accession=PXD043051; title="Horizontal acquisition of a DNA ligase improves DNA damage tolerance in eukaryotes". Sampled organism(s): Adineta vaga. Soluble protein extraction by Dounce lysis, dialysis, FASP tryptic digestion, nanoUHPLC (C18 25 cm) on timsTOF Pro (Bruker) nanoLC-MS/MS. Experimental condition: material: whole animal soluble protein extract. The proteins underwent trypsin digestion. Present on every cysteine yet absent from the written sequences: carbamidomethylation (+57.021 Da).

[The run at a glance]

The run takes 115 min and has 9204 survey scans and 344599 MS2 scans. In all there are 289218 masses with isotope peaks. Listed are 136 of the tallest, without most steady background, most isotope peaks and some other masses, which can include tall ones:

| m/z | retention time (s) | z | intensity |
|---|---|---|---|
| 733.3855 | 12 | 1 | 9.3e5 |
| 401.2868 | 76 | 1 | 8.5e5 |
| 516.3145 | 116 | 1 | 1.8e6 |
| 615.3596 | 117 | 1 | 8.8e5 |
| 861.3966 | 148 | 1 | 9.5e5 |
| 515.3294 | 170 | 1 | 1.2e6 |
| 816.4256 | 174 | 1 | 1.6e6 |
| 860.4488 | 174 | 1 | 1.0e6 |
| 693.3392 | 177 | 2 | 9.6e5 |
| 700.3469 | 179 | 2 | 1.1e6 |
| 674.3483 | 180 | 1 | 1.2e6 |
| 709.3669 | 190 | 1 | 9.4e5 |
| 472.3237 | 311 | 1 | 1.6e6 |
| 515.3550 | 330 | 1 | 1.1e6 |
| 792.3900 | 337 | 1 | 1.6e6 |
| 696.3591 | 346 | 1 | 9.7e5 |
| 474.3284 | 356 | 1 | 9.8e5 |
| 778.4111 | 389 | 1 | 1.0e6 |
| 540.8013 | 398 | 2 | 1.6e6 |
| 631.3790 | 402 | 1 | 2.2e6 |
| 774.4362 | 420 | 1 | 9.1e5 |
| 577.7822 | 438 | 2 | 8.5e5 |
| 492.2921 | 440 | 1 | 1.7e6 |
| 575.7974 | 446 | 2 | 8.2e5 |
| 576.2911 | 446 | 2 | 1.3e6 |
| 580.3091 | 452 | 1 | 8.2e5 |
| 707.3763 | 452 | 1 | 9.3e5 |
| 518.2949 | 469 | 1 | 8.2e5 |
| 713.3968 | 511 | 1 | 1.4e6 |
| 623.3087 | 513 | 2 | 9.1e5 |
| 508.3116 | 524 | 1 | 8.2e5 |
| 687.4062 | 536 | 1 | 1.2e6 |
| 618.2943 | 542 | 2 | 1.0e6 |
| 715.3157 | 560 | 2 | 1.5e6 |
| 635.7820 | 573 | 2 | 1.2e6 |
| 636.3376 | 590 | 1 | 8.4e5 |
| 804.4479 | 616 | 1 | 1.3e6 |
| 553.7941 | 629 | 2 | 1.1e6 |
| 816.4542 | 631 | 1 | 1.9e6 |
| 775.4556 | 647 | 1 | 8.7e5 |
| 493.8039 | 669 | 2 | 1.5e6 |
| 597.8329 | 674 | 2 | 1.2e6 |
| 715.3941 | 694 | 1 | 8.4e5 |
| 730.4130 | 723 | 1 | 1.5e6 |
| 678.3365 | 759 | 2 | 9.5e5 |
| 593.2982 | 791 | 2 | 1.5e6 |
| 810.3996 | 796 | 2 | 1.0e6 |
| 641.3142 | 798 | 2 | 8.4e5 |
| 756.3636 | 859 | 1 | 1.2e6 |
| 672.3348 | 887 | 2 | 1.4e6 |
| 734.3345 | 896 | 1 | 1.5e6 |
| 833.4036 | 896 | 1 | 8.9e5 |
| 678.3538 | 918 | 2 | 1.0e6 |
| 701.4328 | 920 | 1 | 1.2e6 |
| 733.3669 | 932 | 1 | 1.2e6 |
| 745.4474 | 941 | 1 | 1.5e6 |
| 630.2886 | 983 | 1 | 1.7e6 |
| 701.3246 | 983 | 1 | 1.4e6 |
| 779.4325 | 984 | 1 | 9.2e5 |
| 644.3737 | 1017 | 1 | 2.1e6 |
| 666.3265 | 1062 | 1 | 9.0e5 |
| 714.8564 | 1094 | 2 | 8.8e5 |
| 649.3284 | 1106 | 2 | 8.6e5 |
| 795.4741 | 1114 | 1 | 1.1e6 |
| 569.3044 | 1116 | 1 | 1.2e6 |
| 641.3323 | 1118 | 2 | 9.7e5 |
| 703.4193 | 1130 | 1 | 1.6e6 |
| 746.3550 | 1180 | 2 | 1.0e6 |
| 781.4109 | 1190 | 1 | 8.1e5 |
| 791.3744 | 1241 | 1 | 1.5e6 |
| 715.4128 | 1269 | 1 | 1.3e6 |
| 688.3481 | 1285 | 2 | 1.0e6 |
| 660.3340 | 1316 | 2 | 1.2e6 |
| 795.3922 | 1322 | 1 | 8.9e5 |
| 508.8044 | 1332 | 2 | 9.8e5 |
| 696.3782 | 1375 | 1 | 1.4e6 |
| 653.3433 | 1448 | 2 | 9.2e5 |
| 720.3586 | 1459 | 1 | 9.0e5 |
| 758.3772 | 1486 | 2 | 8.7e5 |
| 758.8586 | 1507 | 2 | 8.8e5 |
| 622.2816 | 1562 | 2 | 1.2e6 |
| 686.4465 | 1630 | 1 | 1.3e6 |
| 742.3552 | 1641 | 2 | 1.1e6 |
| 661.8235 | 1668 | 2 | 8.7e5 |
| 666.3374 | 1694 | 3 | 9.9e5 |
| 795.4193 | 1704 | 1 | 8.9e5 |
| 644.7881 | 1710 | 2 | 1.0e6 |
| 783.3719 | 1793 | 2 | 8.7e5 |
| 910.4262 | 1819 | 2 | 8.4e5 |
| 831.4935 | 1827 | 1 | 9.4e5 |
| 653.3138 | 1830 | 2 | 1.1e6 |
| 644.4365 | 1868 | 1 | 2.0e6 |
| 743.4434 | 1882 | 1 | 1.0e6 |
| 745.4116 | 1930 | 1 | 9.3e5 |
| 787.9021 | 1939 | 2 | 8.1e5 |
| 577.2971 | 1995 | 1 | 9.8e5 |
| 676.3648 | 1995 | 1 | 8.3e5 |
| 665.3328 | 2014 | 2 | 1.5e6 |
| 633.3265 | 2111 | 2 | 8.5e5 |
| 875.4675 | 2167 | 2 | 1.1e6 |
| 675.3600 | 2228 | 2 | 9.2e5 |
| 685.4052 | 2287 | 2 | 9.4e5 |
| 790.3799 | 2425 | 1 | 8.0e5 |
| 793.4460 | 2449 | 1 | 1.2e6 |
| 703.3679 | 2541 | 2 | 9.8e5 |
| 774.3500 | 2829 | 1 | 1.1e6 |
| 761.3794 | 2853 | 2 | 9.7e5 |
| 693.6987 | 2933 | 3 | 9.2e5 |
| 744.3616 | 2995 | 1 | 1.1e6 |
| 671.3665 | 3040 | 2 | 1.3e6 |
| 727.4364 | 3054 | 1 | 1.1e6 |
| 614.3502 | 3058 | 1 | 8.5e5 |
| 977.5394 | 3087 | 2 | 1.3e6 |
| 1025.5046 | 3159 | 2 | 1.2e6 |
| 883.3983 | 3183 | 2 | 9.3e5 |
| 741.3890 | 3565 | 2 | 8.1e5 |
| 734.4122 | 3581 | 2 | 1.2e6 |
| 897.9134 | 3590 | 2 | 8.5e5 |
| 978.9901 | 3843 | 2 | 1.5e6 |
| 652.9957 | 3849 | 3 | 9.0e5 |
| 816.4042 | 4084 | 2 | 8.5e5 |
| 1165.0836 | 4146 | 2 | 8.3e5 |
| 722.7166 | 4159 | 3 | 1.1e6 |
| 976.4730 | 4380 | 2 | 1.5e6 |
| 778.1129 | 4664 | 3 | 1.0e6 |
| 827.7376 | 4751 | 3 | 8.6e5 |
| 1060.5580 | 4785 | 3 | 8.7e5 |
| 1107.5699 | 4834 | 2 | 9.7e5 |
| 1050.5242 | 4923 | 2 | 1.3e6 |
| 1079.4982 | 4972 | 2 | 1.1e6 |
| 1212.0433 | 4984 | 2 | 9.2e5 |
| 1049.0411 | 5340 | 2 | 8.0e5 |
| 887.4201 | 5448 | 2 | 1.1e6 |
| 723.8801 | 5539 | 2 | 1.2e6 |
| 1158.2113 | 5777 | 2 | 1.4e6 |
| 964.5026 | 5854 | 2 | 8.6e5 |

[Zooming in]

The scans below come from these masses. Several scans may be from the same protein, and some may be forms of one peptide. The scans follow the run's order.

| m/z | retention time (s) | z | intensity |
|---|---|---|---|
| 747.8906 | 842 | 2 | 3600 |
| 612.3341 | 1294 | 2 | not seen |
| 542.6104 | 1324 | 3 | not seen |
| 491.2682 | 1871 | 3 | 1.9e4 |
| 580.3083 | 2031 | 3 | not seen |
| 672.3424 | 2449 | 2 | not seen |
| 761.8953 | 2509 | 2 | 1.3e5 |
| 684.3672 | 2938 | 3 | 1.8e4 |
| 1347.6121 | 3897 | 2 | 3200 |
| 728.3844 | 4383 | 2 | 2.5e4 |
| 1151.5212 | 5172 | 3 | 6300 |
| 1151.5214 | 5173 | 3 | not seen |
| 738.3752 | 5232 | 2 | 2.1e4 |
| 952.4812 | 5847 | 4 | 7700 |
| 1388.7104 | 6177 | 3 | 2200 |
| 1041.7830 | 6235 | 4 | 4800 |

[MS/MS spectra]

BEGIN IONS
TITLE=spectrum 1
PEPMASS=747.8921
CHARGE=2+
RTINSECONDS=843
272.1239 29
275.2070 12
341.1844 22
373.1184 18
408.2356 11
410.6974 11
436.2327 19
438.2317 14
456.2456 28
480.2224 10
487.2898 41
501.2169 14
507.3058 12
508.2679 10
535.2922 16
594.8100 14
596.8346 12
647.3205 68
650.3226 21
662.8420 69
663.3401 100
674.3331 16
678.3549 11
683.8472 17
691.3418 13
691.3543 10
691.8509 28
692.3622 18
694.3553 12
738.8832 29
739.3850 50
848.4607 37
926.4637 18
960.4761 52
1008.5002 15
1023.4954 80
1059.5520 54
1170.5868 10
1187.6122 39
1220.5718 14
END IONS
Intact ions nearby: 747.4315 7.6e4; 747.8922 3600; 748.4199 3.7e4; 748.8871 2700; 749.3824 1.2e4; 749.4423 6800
Peak annotations: y2 +KK 275.2070 | y4 +PD 487.2898 | y5 +C 647.3205 | y8 +DVV 960.4761 | y9 +V 1059.5520 | y10 +Q 1187.6122 | y11^2 +H 662.8420 | y12^2 +G 691.3543 | b4 436.2327 | b5 +V 535.2922 | b6 +D 650.3226 | b8 +VV 848.4607 | b9 +C 1008.5002 | b11 +PD 1220.5718 | y10-NH3 1170.5868 | a4 408.2356 | a5 507.3058 | precursor-H2O^2 738.8832 | precursor-NH3^2 739.3850 | internal PDK 341.1844 | internal CPD 373.1184 | internal HQVD 480.2224 | internal CPDK 501.2169 | y11^2 iso1 663.3401
Top hit: IGHQVDVVCPDKK - almost certain, 99%
Protein: DJ-1/PfpI domain-containing protein (BJG266_LOCUS27997, A0A815B3R4, Adineta steineri)

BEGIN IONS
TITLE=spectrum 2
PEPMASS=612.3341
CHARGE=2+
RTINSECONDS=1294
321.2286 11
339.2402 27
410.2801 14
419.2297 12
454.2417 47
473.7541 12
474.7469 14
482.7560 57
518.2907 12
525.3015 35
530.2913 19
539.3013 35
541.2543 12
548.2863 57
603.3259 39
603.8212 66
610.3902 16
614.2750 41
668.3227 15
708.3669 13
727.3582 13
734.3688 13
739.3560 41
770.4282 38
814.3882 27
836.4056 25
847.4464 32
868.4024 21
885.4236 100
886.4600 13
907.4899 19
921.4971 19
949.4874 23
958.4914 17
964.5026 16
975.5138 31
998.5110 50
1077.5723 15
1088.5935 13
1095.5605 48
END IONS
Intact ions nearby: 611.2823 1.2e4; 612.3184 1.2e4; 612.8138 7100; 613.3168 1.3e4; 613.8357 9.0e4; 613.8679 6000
Peak annotations: y4 454.2417 | y5 +C 614.2750 | y6 +I 727.3582 | y7 +S 814.3882 | y8 +A 885.4236 | y9 +I 998.5110 | y10 +P 1095.5605 | y10^2 548.2863 | b3 +KPI 339.2402 | b4 +A 410.2801 | b6 +SI 610.3902 | b7 +C 770.4282 | b8 +H 907.4899 | b9 +G 964.5026 | b9^2 482.7560 | b10 +L 1077.5723 | b10^2 539.3013 | y8-NH3 868.4024 | b3-H2O 321.2286 | b9-H2O^2 473.7541 | b10-H2O^2 530.2913 | precursor-H2O^2 603.3259 | precursor-NH3^2 603.8212
Top hit: KPIASICHGLQ - almost certain, 99%
Protein: DJ-1/PfpI domain-containing protein (BJG266_LOCUS27997, A0A815B3R4, Adineta steineri)

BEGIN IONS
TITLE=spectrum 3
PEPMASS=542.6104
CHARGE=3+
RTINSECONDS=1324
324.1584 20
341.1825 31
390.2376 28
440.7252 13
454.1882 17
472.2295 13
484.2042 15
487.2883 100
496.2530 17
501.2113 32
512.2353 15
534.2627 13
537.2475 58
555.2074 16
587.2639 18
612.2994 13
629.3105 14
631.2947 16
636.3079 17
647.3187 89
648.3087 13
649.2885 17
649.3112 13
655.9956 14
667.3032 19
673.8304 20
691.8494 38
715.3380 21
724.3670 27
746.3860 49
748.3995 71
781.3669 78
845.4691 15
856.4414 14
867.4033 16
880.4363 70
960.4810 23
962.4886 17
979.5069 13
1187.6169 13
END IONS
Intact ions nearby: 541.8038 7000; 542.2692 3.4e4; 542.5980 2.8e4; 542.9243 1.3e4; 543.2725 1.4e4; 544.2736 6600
Compared with scan 1, this peptide measures about 131.04 Da heavier. Shared peaks include scan 1's y4, y5, y8 and y10. Shifted by that mass: that scan's b6 to 781.3669 (b7 here), b8 to 979.5069 (b9 here).
Peak annotations: y3 +DKK 390.2376 | y4 +P 487.2883 | y5 +C 647.3187 | y5^2 324.1584 | y6 +V 746.3860 | y7 +V 845.4691 | y8 +D 960.4810 | y10 +QV 1187.6169 | b7 781.3669 | b8 +V 880.4363 | b8^2 440.7252 | b9 +V 979.5069 | y5-H2O 629.3105 | y8-NH3^2 472.2295 | b6-NH3 649.3112 | b9-NH3 962.4886 | b12-H2O^2 667.3032 | internal PDK 341.1825 | internal CPDK 501.2113
Top hit: MIGHQVDVVCPDKK - almost certain, 99%
Protein: DJ-1/PfpI domain-containing protein (BJG266_LOCUS27997, A0A815B3R4, Adineta steineri)

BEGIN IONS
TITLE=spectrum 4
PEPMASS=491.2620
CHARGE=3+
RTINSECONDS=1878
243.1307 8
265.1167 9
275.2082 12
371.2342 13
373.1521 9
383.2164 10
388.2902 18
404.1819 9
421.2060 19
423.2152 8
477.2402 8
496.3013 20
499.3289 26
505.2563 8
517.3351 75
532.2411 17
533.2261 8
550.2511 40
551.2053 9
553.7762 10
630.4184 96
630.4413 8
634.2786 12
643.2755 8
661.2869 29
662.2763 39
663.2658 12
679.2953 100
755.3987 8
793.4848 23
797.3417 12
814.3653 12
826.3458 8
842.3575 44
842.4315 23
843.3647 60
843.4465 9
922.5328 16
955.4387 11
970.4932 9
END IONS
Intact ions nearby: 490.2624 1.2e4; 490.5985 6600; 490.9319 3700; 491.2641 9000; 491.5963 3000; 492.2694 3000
Peak annotations: y2 +KK 275.2082 | y3 +L 388.2902 | y4 +E 517.3351 | y5 +L 630.4184 | y6 +Y 793.4848 | y7 +E 922.5328 | b3 +KEY 421.2060 | b4 +E 550.2511 | b5 +E 679.2953 | b6 +Y 842.3575 | b7 +L 955.4387 | y4-H2O 499.3289 | b3-NH3 404.1819 | b4-H2O 532.2411 | b4-NH3 533.2261 | b5-H2O 661.2869 | b5-NH3 662.2763 | a6 814.3653
Top hit: KEYEEYLELKK - almost certain, 99%
Protein: DDRGK domain-containing protein 1 (EDS130_LOCUS8906, A0A815CTW0, Adineta ricciae)

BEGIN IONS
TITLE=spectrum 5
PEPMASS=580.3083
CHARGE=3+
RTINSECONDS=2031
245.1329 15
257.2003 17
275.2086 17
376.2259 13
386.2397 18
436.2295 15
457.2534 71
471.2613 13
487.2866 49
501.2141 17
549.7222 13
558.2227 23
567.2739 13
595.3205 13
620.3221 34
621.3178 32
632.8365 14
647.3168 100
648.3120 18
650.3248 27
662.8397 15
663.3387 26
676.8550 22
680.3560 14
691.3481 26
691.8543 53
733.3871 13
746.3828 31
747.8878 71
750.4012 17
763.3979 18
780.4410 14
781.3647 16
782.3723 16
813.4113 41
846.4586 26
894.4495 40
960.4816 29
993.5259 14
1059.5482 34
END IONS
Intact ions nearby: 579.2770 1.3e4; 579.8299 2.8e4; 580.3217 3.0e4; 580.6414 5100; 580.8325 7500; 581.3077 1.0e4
Compared with scan 3, the neutral mass is about 113.09 Da heavier. The peaks in common include that scan's y4, y5, y6 and y8. Shifted by that mass: scan 3's b7 to 894.4495 (b8 here), b8 to 993.5259 (b9 here).
Peak annotations: y2 +KK 275.2086 | y4 +PD 487.2866 | y5 +C 647.3168 | y6 +V 746.3828 | y8 +DV 960.4816 | y9 +V 1059.5482 | y11^2 +HQ 662.8397 | y12^2 +G 691.3481 | y13^2 +I 747.8878 | y14^2 +M 813.4113 | b2 +LM 245.1329 | b6 680.3560 | b8 +VD 894.4495 | b9 +V 993.5259 | internal IGHQ 436.2295 | internal CPDK 501.2141
Top hit: LMIGHQVDVVCPDKK - almost certain, 99%
Protein: DJ-1/PfpI domain-containing protein (BJG266_LOCUS27997, A0A815B3R4, Adineta steineri)

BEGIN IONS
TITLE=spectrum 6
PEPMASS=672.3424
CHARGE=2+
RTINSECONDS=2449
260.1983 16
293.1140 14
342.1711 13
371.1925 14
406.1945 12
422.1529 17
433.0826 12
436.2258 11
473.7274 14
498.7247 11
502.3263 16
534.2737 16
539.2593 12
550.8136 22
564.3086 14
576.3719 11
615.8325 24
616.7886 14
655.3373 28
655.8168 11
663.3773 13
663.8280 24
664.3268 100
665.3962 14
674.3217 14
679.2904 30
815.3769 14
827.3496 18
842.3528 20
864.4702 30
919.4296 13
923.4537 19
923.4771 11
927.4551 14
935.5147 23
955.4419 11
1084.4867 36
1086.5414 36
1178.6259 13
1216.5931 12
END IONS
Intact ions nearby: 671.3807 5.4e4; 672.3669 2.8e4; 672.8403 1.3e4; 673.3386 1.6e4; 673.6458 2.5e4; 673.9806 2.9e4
Compared with scan 4, the neutral mass is about 128.09 Da lighter. Shared peaks include scan 4's b5, b6 and b7. Moved by the same mass: scan 4's y3 to 260.1983 (y2 here), y5 to 502.3263 (y4 here), y6 to 665.3962 (y5 here).
Peak annotations: y2 +LK 260.1983 | y4 +LE 502.3263 | y5 +Y 665.3962 | y7 +EE 923.4771 | y8 +Y 1086.5414 | b5 679.2904 | b6 +Y 842.3528 | b7 +L 955.4419 | b8 +E 1084.4867 | a7 927.4551 | precursor-NH3^2 663.8280
Top hit: KEYEEYLELK - almost certain, 99%
Protein: DDRGK domain-containing protein 1 (EDS130_LOCUS8906, A0A815CTW0, Adineta ricciae)

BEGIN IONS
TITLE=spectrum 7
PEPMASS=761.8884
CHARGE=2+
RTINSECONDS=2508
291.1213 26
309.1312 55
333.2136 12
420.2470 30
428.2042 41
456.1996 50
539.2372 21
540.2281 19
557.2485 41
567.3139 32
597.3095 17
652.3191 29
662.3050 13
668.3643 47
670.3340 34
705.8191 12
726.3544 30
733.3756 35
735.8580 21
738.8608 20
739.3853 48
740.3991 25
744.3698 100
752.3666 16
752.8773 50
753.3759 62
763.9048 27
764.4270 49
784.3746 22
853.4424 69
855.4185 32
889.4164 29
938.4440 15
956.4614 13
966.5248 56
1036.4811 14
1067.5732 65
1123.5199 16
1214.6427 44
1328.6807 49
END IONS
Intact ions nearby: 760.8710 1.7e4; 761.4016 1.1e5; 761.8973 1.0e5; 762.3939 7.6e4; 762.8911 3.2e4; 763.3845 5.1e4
Peak annotations: y3 +SVK 333.2136 | y4 +S 420.2470 | y5 +F 567.3139 | y6 +T 668.3643 | y8 +NA 853.4424 | y9 +L 966.5248 | y10 +T 1067.5732 | y11 +F 1214.6427 | y12 +N 1328.6807 | y13^2 +H 733.3756 | b3 +GHN 309.1312 | b4 +F 456.1996 | b5 +T 557.2485 | b6 +L 670.3340 | b7 +N 784.3746 | b8 +A 855.4185 | b8^2 428.2042 | b9 +T 956.4614 | b3-H2O 291.1213 | b5-H2O 539.2372 | b5-NH3 540.2281 | b6-H2O 652.3191 | b9-H2O 938.4440 | precursor-H2O^2 752.8773 | precursor-NH3^2 753.3759
Top hit: GHNFTLNATFSSVK - almost certain, 99%
Protein: DJ-1/PfpI domain-containing protein (BJG266_LOCUS27997, A0A815B3R4, Adineta steineri)

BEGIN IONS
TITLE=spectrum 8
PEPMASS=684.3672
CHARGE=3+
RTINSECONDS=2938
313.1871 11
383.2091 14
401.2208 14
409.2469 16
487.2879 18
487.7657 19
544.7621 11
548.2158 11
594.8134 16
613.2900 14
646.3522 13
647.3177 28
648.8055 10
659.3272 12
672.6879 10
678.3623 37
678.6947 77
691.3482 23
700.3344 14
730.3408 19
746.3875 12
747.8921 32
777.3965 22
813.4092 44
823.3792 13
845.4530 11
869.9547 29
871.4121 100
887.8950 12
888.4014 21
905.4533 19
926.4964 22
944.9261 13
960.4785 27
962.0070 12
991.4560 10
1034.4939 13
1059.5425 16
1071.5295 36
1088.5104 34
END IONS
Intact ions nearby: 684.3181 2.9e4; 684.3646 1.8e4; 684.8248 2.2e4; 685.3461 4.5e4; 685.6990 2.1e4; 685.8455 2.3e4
Against scan 5, the neutral mass is about 312.18 Da heavier. Shared peaks include scan 5's y4, y5, y6, y8, y9, y12^2, y13^2 and y14^2.
Peak annotations: y4 487.2879 | y5 +C 647.3177 | y6 +V 746.3875 | y7 +V 845.4530 | y8 +D 960.4785 | y9 +V 1059.5425 | y12^2 +GHQ 691.3482 | y13^2 +I 747.8921 | y14^2 +M 813.4092 | y15^2 +L 869.9547 | y16^2 +L 926.4964 | y17^2 +A 962.0070 | b3 +QAL 313.1871 | b4-NH3 409.2469 | b9-H2O^2 487.7657 | b11-H2O^2 594.8134 | precursor-H2O^3 678.3623 | precursor-NH3^3 678.6947
Top hit: QALLMIGHQVDVVCPDKK - almost certain, 99%
Protein: DJ-1/PfpI domain-containing protein (BJG266_LOCUS27997, A0A815B3R4, Adineta steineri)

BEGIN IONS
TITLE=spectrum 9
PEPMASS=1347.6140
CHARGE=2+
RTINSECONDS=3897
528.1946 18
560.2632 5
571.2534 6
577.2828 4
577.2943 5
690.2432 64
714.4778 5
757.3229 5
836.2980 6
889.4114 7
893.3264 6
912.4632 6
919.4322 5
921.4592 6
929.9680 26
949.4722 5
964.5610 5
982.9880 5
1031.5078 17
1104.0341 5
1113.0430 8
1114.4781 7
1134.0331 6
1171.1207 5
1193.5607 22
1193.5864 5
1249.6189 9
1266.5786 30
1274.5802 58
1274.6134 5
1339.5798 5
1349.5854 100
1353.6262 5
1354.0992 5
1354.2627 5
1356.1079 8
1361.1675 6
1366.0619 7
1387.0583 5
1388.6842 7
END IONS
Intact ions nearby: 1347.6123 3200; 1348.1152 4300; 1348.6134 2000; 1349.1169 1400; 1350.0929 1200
Peak annotations: none made
Top hit: not identified

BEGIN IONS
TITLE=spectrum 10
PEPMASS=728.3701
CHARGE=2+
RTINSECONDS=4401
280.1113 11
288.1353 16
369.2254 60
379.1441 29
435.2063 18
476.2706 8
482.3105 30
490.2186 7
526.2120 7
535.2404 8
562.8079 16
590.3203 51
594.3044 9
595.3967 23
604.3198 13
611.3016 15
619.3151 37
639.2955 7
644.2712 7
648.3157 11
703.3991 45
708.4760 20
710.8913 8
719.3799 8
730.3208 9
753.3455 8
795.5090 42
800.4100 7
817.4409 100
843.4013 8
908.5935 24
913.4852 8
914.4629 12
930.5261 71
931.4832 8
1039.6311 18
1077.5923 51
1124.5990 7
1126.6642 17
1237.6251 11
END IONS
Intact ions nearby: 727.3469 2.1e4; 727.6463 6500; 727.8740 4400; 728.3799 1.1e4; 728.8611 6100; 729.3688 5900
Peak annotations: y4 476.2706 | y5 +N 590.3203 | y6 +L 703.3991 | y7 +N 817.4409 | y8 +L 930.5261 | y9 +F 1077.5923 | y10 +C 1237.6251 | y10^2 619.3151 | b3 +AFC 379.1441 | b4 +F 526.2120 | b5 +L 639.2955 | b6 +N 753.3455 | y7-NH3 800.4100 | a5 611.3016
Top hit: AFCFLNLNSIEK - almost certain, 99%
Protein: Uncharacterized protein (EDS130_LOCUS22400, A0A814SNF2, Adineta ricciae)

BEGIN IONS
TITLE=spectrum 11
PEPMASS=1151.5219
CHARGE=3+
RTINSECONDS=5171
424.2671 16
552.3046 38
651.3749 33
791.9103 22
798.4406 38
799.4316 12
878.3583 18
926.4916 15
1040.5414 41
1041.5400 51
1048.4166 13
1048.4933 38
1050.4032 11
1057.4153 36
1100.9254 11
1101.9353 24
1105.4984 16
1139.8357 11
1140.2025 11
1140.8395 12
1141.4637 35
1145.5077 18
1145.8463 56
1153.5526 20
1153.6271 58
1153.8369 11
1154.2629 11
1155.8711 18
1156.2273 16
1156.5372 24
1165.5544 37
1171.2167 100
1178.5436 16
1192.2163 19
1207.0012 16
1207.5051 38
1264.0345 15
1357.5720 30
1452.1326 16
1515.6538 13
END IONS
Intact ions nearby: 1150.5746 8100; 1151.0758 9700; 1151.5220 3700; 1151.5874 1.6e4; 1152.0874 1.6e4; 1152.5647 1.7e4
Peak annotations: none made
Top hit: unknown

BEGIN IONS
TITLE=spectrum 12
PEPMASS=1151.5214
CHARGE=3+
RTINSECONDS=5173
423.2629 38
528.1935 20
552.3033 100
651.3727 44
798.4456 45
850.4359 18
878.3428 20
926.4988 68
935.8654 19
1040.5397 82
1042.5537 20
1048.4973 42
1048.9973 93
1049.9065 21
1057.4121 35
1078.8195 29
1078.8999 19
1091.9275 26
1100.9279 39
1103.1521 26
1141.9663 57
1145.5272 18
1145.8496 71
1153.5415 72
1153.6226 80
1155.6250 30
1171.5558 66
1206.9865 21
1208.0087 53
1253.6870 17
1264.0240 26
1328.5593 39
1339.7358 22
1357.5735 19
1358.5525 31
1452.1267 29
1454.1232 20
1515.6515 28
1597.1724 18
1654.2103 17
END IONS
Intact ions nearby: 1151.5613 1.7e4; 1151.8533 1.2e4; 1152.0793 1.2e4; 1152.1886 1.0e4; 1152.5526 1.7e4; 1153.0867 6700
Peak annotations: none made
Top hit: unassigned

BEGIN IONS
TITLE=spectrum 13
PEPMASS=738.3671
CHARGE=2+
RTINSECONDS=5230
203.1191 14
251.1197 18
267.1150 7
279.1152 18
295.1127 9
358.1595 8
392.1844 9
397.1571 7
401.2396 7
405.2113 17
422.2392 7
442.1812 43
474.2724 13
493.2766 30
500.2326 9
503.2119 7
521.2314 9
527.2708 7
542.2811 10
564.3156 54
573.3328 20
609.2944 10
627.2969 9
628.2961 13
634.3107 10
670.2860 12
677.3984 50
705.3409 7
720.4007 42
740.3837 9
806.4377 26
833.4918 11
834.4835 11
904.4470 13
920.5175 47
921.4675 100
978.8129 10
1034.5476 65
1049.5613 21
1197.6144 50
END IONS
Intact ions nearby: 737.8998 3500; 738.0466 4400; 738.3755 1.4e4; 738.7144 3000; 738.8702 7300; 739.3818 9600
Peak annotations: y3 +QFK 422.2392 | y4 +A 493.2766 | y5 +A 564.3156 | y6 +L 677.3984 | y7 +E 806.4377 | y8 +D 921.4675 | y9 +L 1034.5476 | y10 +Y 1197.6144 | b2 +FM 279.1152 | b3 +Y 442.1812 | b5 +LD 670.2860 | y3-NH3 405.2113 | y8-NH3 904.4470 | a2 251.1197 | internal MY-CO 267.1150 | internal MY 295.1127 | internal LDE 358.1595 | internal YLD 392.1844
Top hit: FMYLDELAAQFK - almost certain, 99%
Protein: DDRGK domain-containing protein 1 (EDS130_LOCUS8906, A0A815CTW0, Adineta ricciae)

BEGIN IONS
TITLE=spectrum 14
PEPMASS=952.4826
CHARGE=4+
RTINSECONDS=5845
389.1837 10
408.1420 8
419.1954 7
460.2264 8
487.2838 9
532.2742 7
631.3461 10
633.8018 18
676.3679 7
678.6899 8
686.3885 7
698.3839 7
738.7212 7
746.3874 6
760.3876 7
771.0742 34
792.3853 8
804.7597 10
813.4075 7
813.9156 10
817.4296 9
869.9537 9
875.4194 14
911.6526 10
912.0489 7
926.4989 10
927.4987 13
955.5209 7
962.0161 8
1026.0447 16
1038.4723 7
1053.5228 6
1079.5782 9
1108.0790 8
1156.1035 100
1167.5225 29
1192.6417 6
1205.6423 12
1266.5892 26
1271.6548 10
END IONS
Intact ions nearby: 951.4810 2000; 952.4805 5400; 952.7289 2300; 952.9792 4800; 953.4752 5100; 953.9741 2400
Compared with scan 8, this peptide measures about 1755.82 Da heavier. The peaks in common include scan 8's y4, y6, y14^2, y15^2, y16^2 and y17^2.
Peak annotations: y4 487.2838 | y6 +VC 746.3874 | y14^2 813.4075 | y15^2 +L 869.9537 | y16^2 +L 926.4989 | y17^2 +A 962.0161 | y18^2 +Q 1026.0447 | y19^3 +Y 738.7212 | y20^2 +P 1156.1035 | y20^3 771.0742 | y21^2 +V 1205.6423 | b5 532.2742 | b6 +V 631.3461 | b7 +E 760.3876 | b8 +D 875.4194 | b9 +Y 1038.4723 | b10 +E 1167.5225 | b11 +V 1266.5892 | internal PYQ 389.1837 | internal EDY 408.1420 | internal VGDF 419.1954 | internal PYQALL 686.3885 | y14^2 iso1 813.9156
Top hit: IVGDFVEDYEVMVPYQALLMIGHQVDVVCPDKK - almost certain, 99%
Protein: DJ-1/PfpI domain-containing protein (BJG266_LOCUS27997, A0A815B3R4, Adineta steineri)

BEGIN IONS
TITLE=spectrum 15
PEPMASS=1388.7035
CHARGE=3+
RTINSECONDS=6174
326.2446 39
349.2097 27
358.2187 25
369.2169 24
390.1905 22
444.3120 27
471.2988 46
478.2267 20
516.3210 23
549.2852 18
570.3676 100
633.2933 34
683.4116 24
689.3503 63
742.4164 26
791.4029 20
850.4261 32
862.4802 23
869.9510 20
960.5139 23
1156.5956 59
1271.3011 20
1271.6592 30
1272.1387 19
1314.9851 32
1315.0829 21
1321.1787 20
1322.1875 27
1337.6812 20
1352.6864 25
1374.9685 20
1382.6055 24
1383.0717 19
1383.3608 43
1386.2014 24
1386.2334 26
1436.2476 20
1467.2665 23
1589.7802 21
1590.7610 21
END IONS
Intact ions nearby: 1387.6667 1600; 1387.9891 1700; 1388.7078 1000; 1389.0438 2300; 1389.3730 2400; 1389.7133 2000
Peak annotations: y15^2 869.9510 | b3 +ILM 358.2187 | b4 +I 471.2988 | b5 +V 570.3676 | b7 +GD 742.4164
Top hit: ILMIVGDFVEDYEVMVPYQALLMIGHQVDVVCPDKK - about even, 60%
Protein: DJ-1/PfpI domain-containing protein (BJG266_LOCUS27997, A0A815B3R4, Adineta steineri), if the peptide is right

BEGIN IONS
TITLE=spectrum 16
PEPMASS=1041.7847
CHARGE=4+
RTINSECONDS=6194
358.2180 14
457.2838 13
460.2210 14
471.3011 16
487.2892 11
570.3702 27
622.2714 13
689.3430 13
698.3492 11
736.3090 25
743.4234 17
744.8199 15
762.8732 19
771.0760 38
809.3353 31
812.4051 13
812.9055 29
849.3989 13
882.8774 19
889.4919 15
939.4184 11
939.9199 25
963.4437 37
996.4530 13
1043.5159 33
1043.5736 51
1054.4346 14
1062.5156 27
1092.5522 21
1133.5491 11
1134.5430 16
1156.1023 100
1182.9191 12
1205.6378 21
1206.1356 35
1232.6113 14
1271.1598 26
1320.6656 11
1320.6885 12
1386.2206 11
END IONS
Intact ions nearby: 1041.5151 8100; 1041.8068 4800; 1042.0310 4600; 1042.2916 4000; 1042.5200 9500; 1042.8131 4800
Against scan 14, this peptide measures about 357.21 Da heavier. The peaks in common include that scan's y4, y20^2, y20^3 and y21^2. Shifted by that mass: that scan's b5 to 889.4919 (b8 here), b8 to 1232.6113 (b11 here).
Peak annotations: y4 487.2892 | y20^2 1156.1023 | y20^3 771.0760 | y21^2 +V 1205.6378 | y22^2 +M 1271.1598 | y23^2 +V 1320.6885 | y28^3 1092.5522 | b3 +ILM 358.2180 | b4 +I 471.3011 | b5 +V 570.3702 | b8 +GDF 889.4919 | b11 +VED 1232.6113 | internal LMIV 457.2838 | internal PYQA 460.2210 | y21^2 iso1 1206.1356
Top hit: ILMIVGDFVEDYEVMVPYQALLMIGHQVDVVCPDKK - highly likely, 90%
Protein: DJ-1/PfpI domain-containing protein (BJG266_LOCUS27997, A0A815B3R4, Adineta steineri)

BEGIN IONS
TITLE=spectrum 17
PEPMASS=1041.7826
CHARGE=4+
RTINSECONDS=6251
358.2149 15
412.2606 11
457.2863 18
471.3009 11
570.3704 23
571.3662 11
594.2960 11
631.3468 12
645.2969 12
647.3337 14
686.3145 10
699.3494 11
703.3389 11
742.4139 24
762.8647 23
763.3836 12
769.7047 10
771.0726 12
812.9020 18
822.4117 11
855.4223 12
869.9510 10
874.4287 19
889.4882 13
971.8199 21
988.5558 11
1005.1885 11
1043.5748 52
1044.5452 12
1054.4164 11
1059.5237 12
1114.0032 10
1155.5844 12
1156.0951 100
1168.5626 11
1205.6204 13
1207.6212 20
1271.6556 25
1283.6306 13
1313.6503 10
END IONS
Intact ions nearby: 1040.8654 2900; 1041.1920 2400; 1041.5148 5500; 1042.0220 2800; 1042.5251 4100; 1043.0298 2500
Same precursor as scan 16. The peaks in common include scan 16's b3, b4, b5, b8, y20^2, y20^3 and y21^2.
Peak annotations: y15^2 869.9510 | y20^2 1156.0951 | y20^3 771.0726 | y21^2 +V 1205.6204 | y27^3 1059.5237 | b3 +ILM 358.2149 | b4 +I 471.3009 | b5 +V 570.3704 | b7 +GD 742.4139 | b8 +F 889.4882 | b9 +V 988.5558 | internal LMIV 457.2863
Top hit: ILMIVGDFVEDYEVMVPYQALLMIGHQVDVVCPDKK - highly likely, 90%
Protein: DJ-1/PfpI domain-containing protein (BJG266_LOCUS27997, A0A815B3R4, Adineta steineri)

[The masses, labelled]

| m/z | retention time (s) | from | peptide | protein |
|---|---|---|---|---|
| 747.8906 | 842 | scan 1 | IGHQVDVVCPDKK | DJ-1/PfpI domain-containing protein (A0A815B3R4) |
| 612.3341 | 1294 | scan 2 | KPIASICHGLQ | DJ-1/PfpI domain-containing protein (A0A815B3R4) |
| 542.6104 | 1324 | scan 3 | MIGHQVDVVCPDKK | DJ-1/PfpI domain-containing protein (A0A815B3R4) |
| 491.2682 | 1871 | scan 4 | KEYEEYLELKK | DDRGK domain-containing protein 1 (A0A815CTW0) |
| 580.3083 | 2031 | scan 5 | LMIGHQVDVVCPDKK | DJ-1/PfpI domain-containing protein (A0A815B3R4) |
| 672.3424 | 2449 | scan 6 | KEYEEYLELK | DDRGK domain-containing protein 1 (A0A815CTW0) |
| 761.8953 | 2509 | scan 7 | GHNFTLNATFSSVK | DJ-1/PfpI domain-containing protein (A0A815B3R4) |
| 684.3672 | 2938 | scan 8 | QALLMIGHQVDVVCPDKK | DJ-1/PfpI domain-containing protein (A0A815B3R4) |
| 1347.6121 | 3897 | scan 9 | not assigned | - |
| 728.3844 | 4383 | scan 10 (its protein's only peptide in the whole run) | AFCFLNLNSIEK | Uncharacterized protein (A0A814SNF2) (rests on one peptide) |
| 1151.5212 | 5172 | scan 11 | not assigned | - |
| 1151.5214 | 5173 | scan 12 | not assigned | - |
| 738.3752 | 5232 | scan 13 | FMYLDELAAQFK | DDRGK domain-containing protein 1 (A0A815CTW0) |
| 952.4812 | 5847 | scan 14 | IVGDFVEDYEVMVPYQALLMIGHQVDVVCPDKK | DJ-1/PfpI domain-containing protein (A0A815B3R4) |
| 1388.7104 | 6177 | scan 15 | ILMIVGDFVEDYEVMVPYQALLMIGHQVDVVCPDKK (uncertain) | DJ-1/PfpI domain-containing protein (A0A815B3R4), if the peptide is right |
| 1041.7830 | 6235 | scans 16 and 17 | ILMIVGDFVEDYEVMVPYQALLMIGHQVDVVCPDKK | DJ-1/PfpI domain-containing protein (A0A815B3R4) |

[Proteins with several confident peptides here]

- Scans 1, 2, 3, 5, 7, 8, 14, 16 and 17: 8 peptides of DJ-1/PfpI domain-containing protein (BJG266_LOCUS27997, A0A815B3R4, Adineta steineri). These scans cover residues 6-41, 64-77 and 113-123 of its 193 residues. Scan 15 may belong here too.
- Scans 4, 6 and 13: 3 peptides of DDRGK domain-containing protein 1 (EDS130_LOCUS8906, A0A815CTW0, Adineta ricciae). These scans cover residues 164-174 and 208-219 of its 303 residues.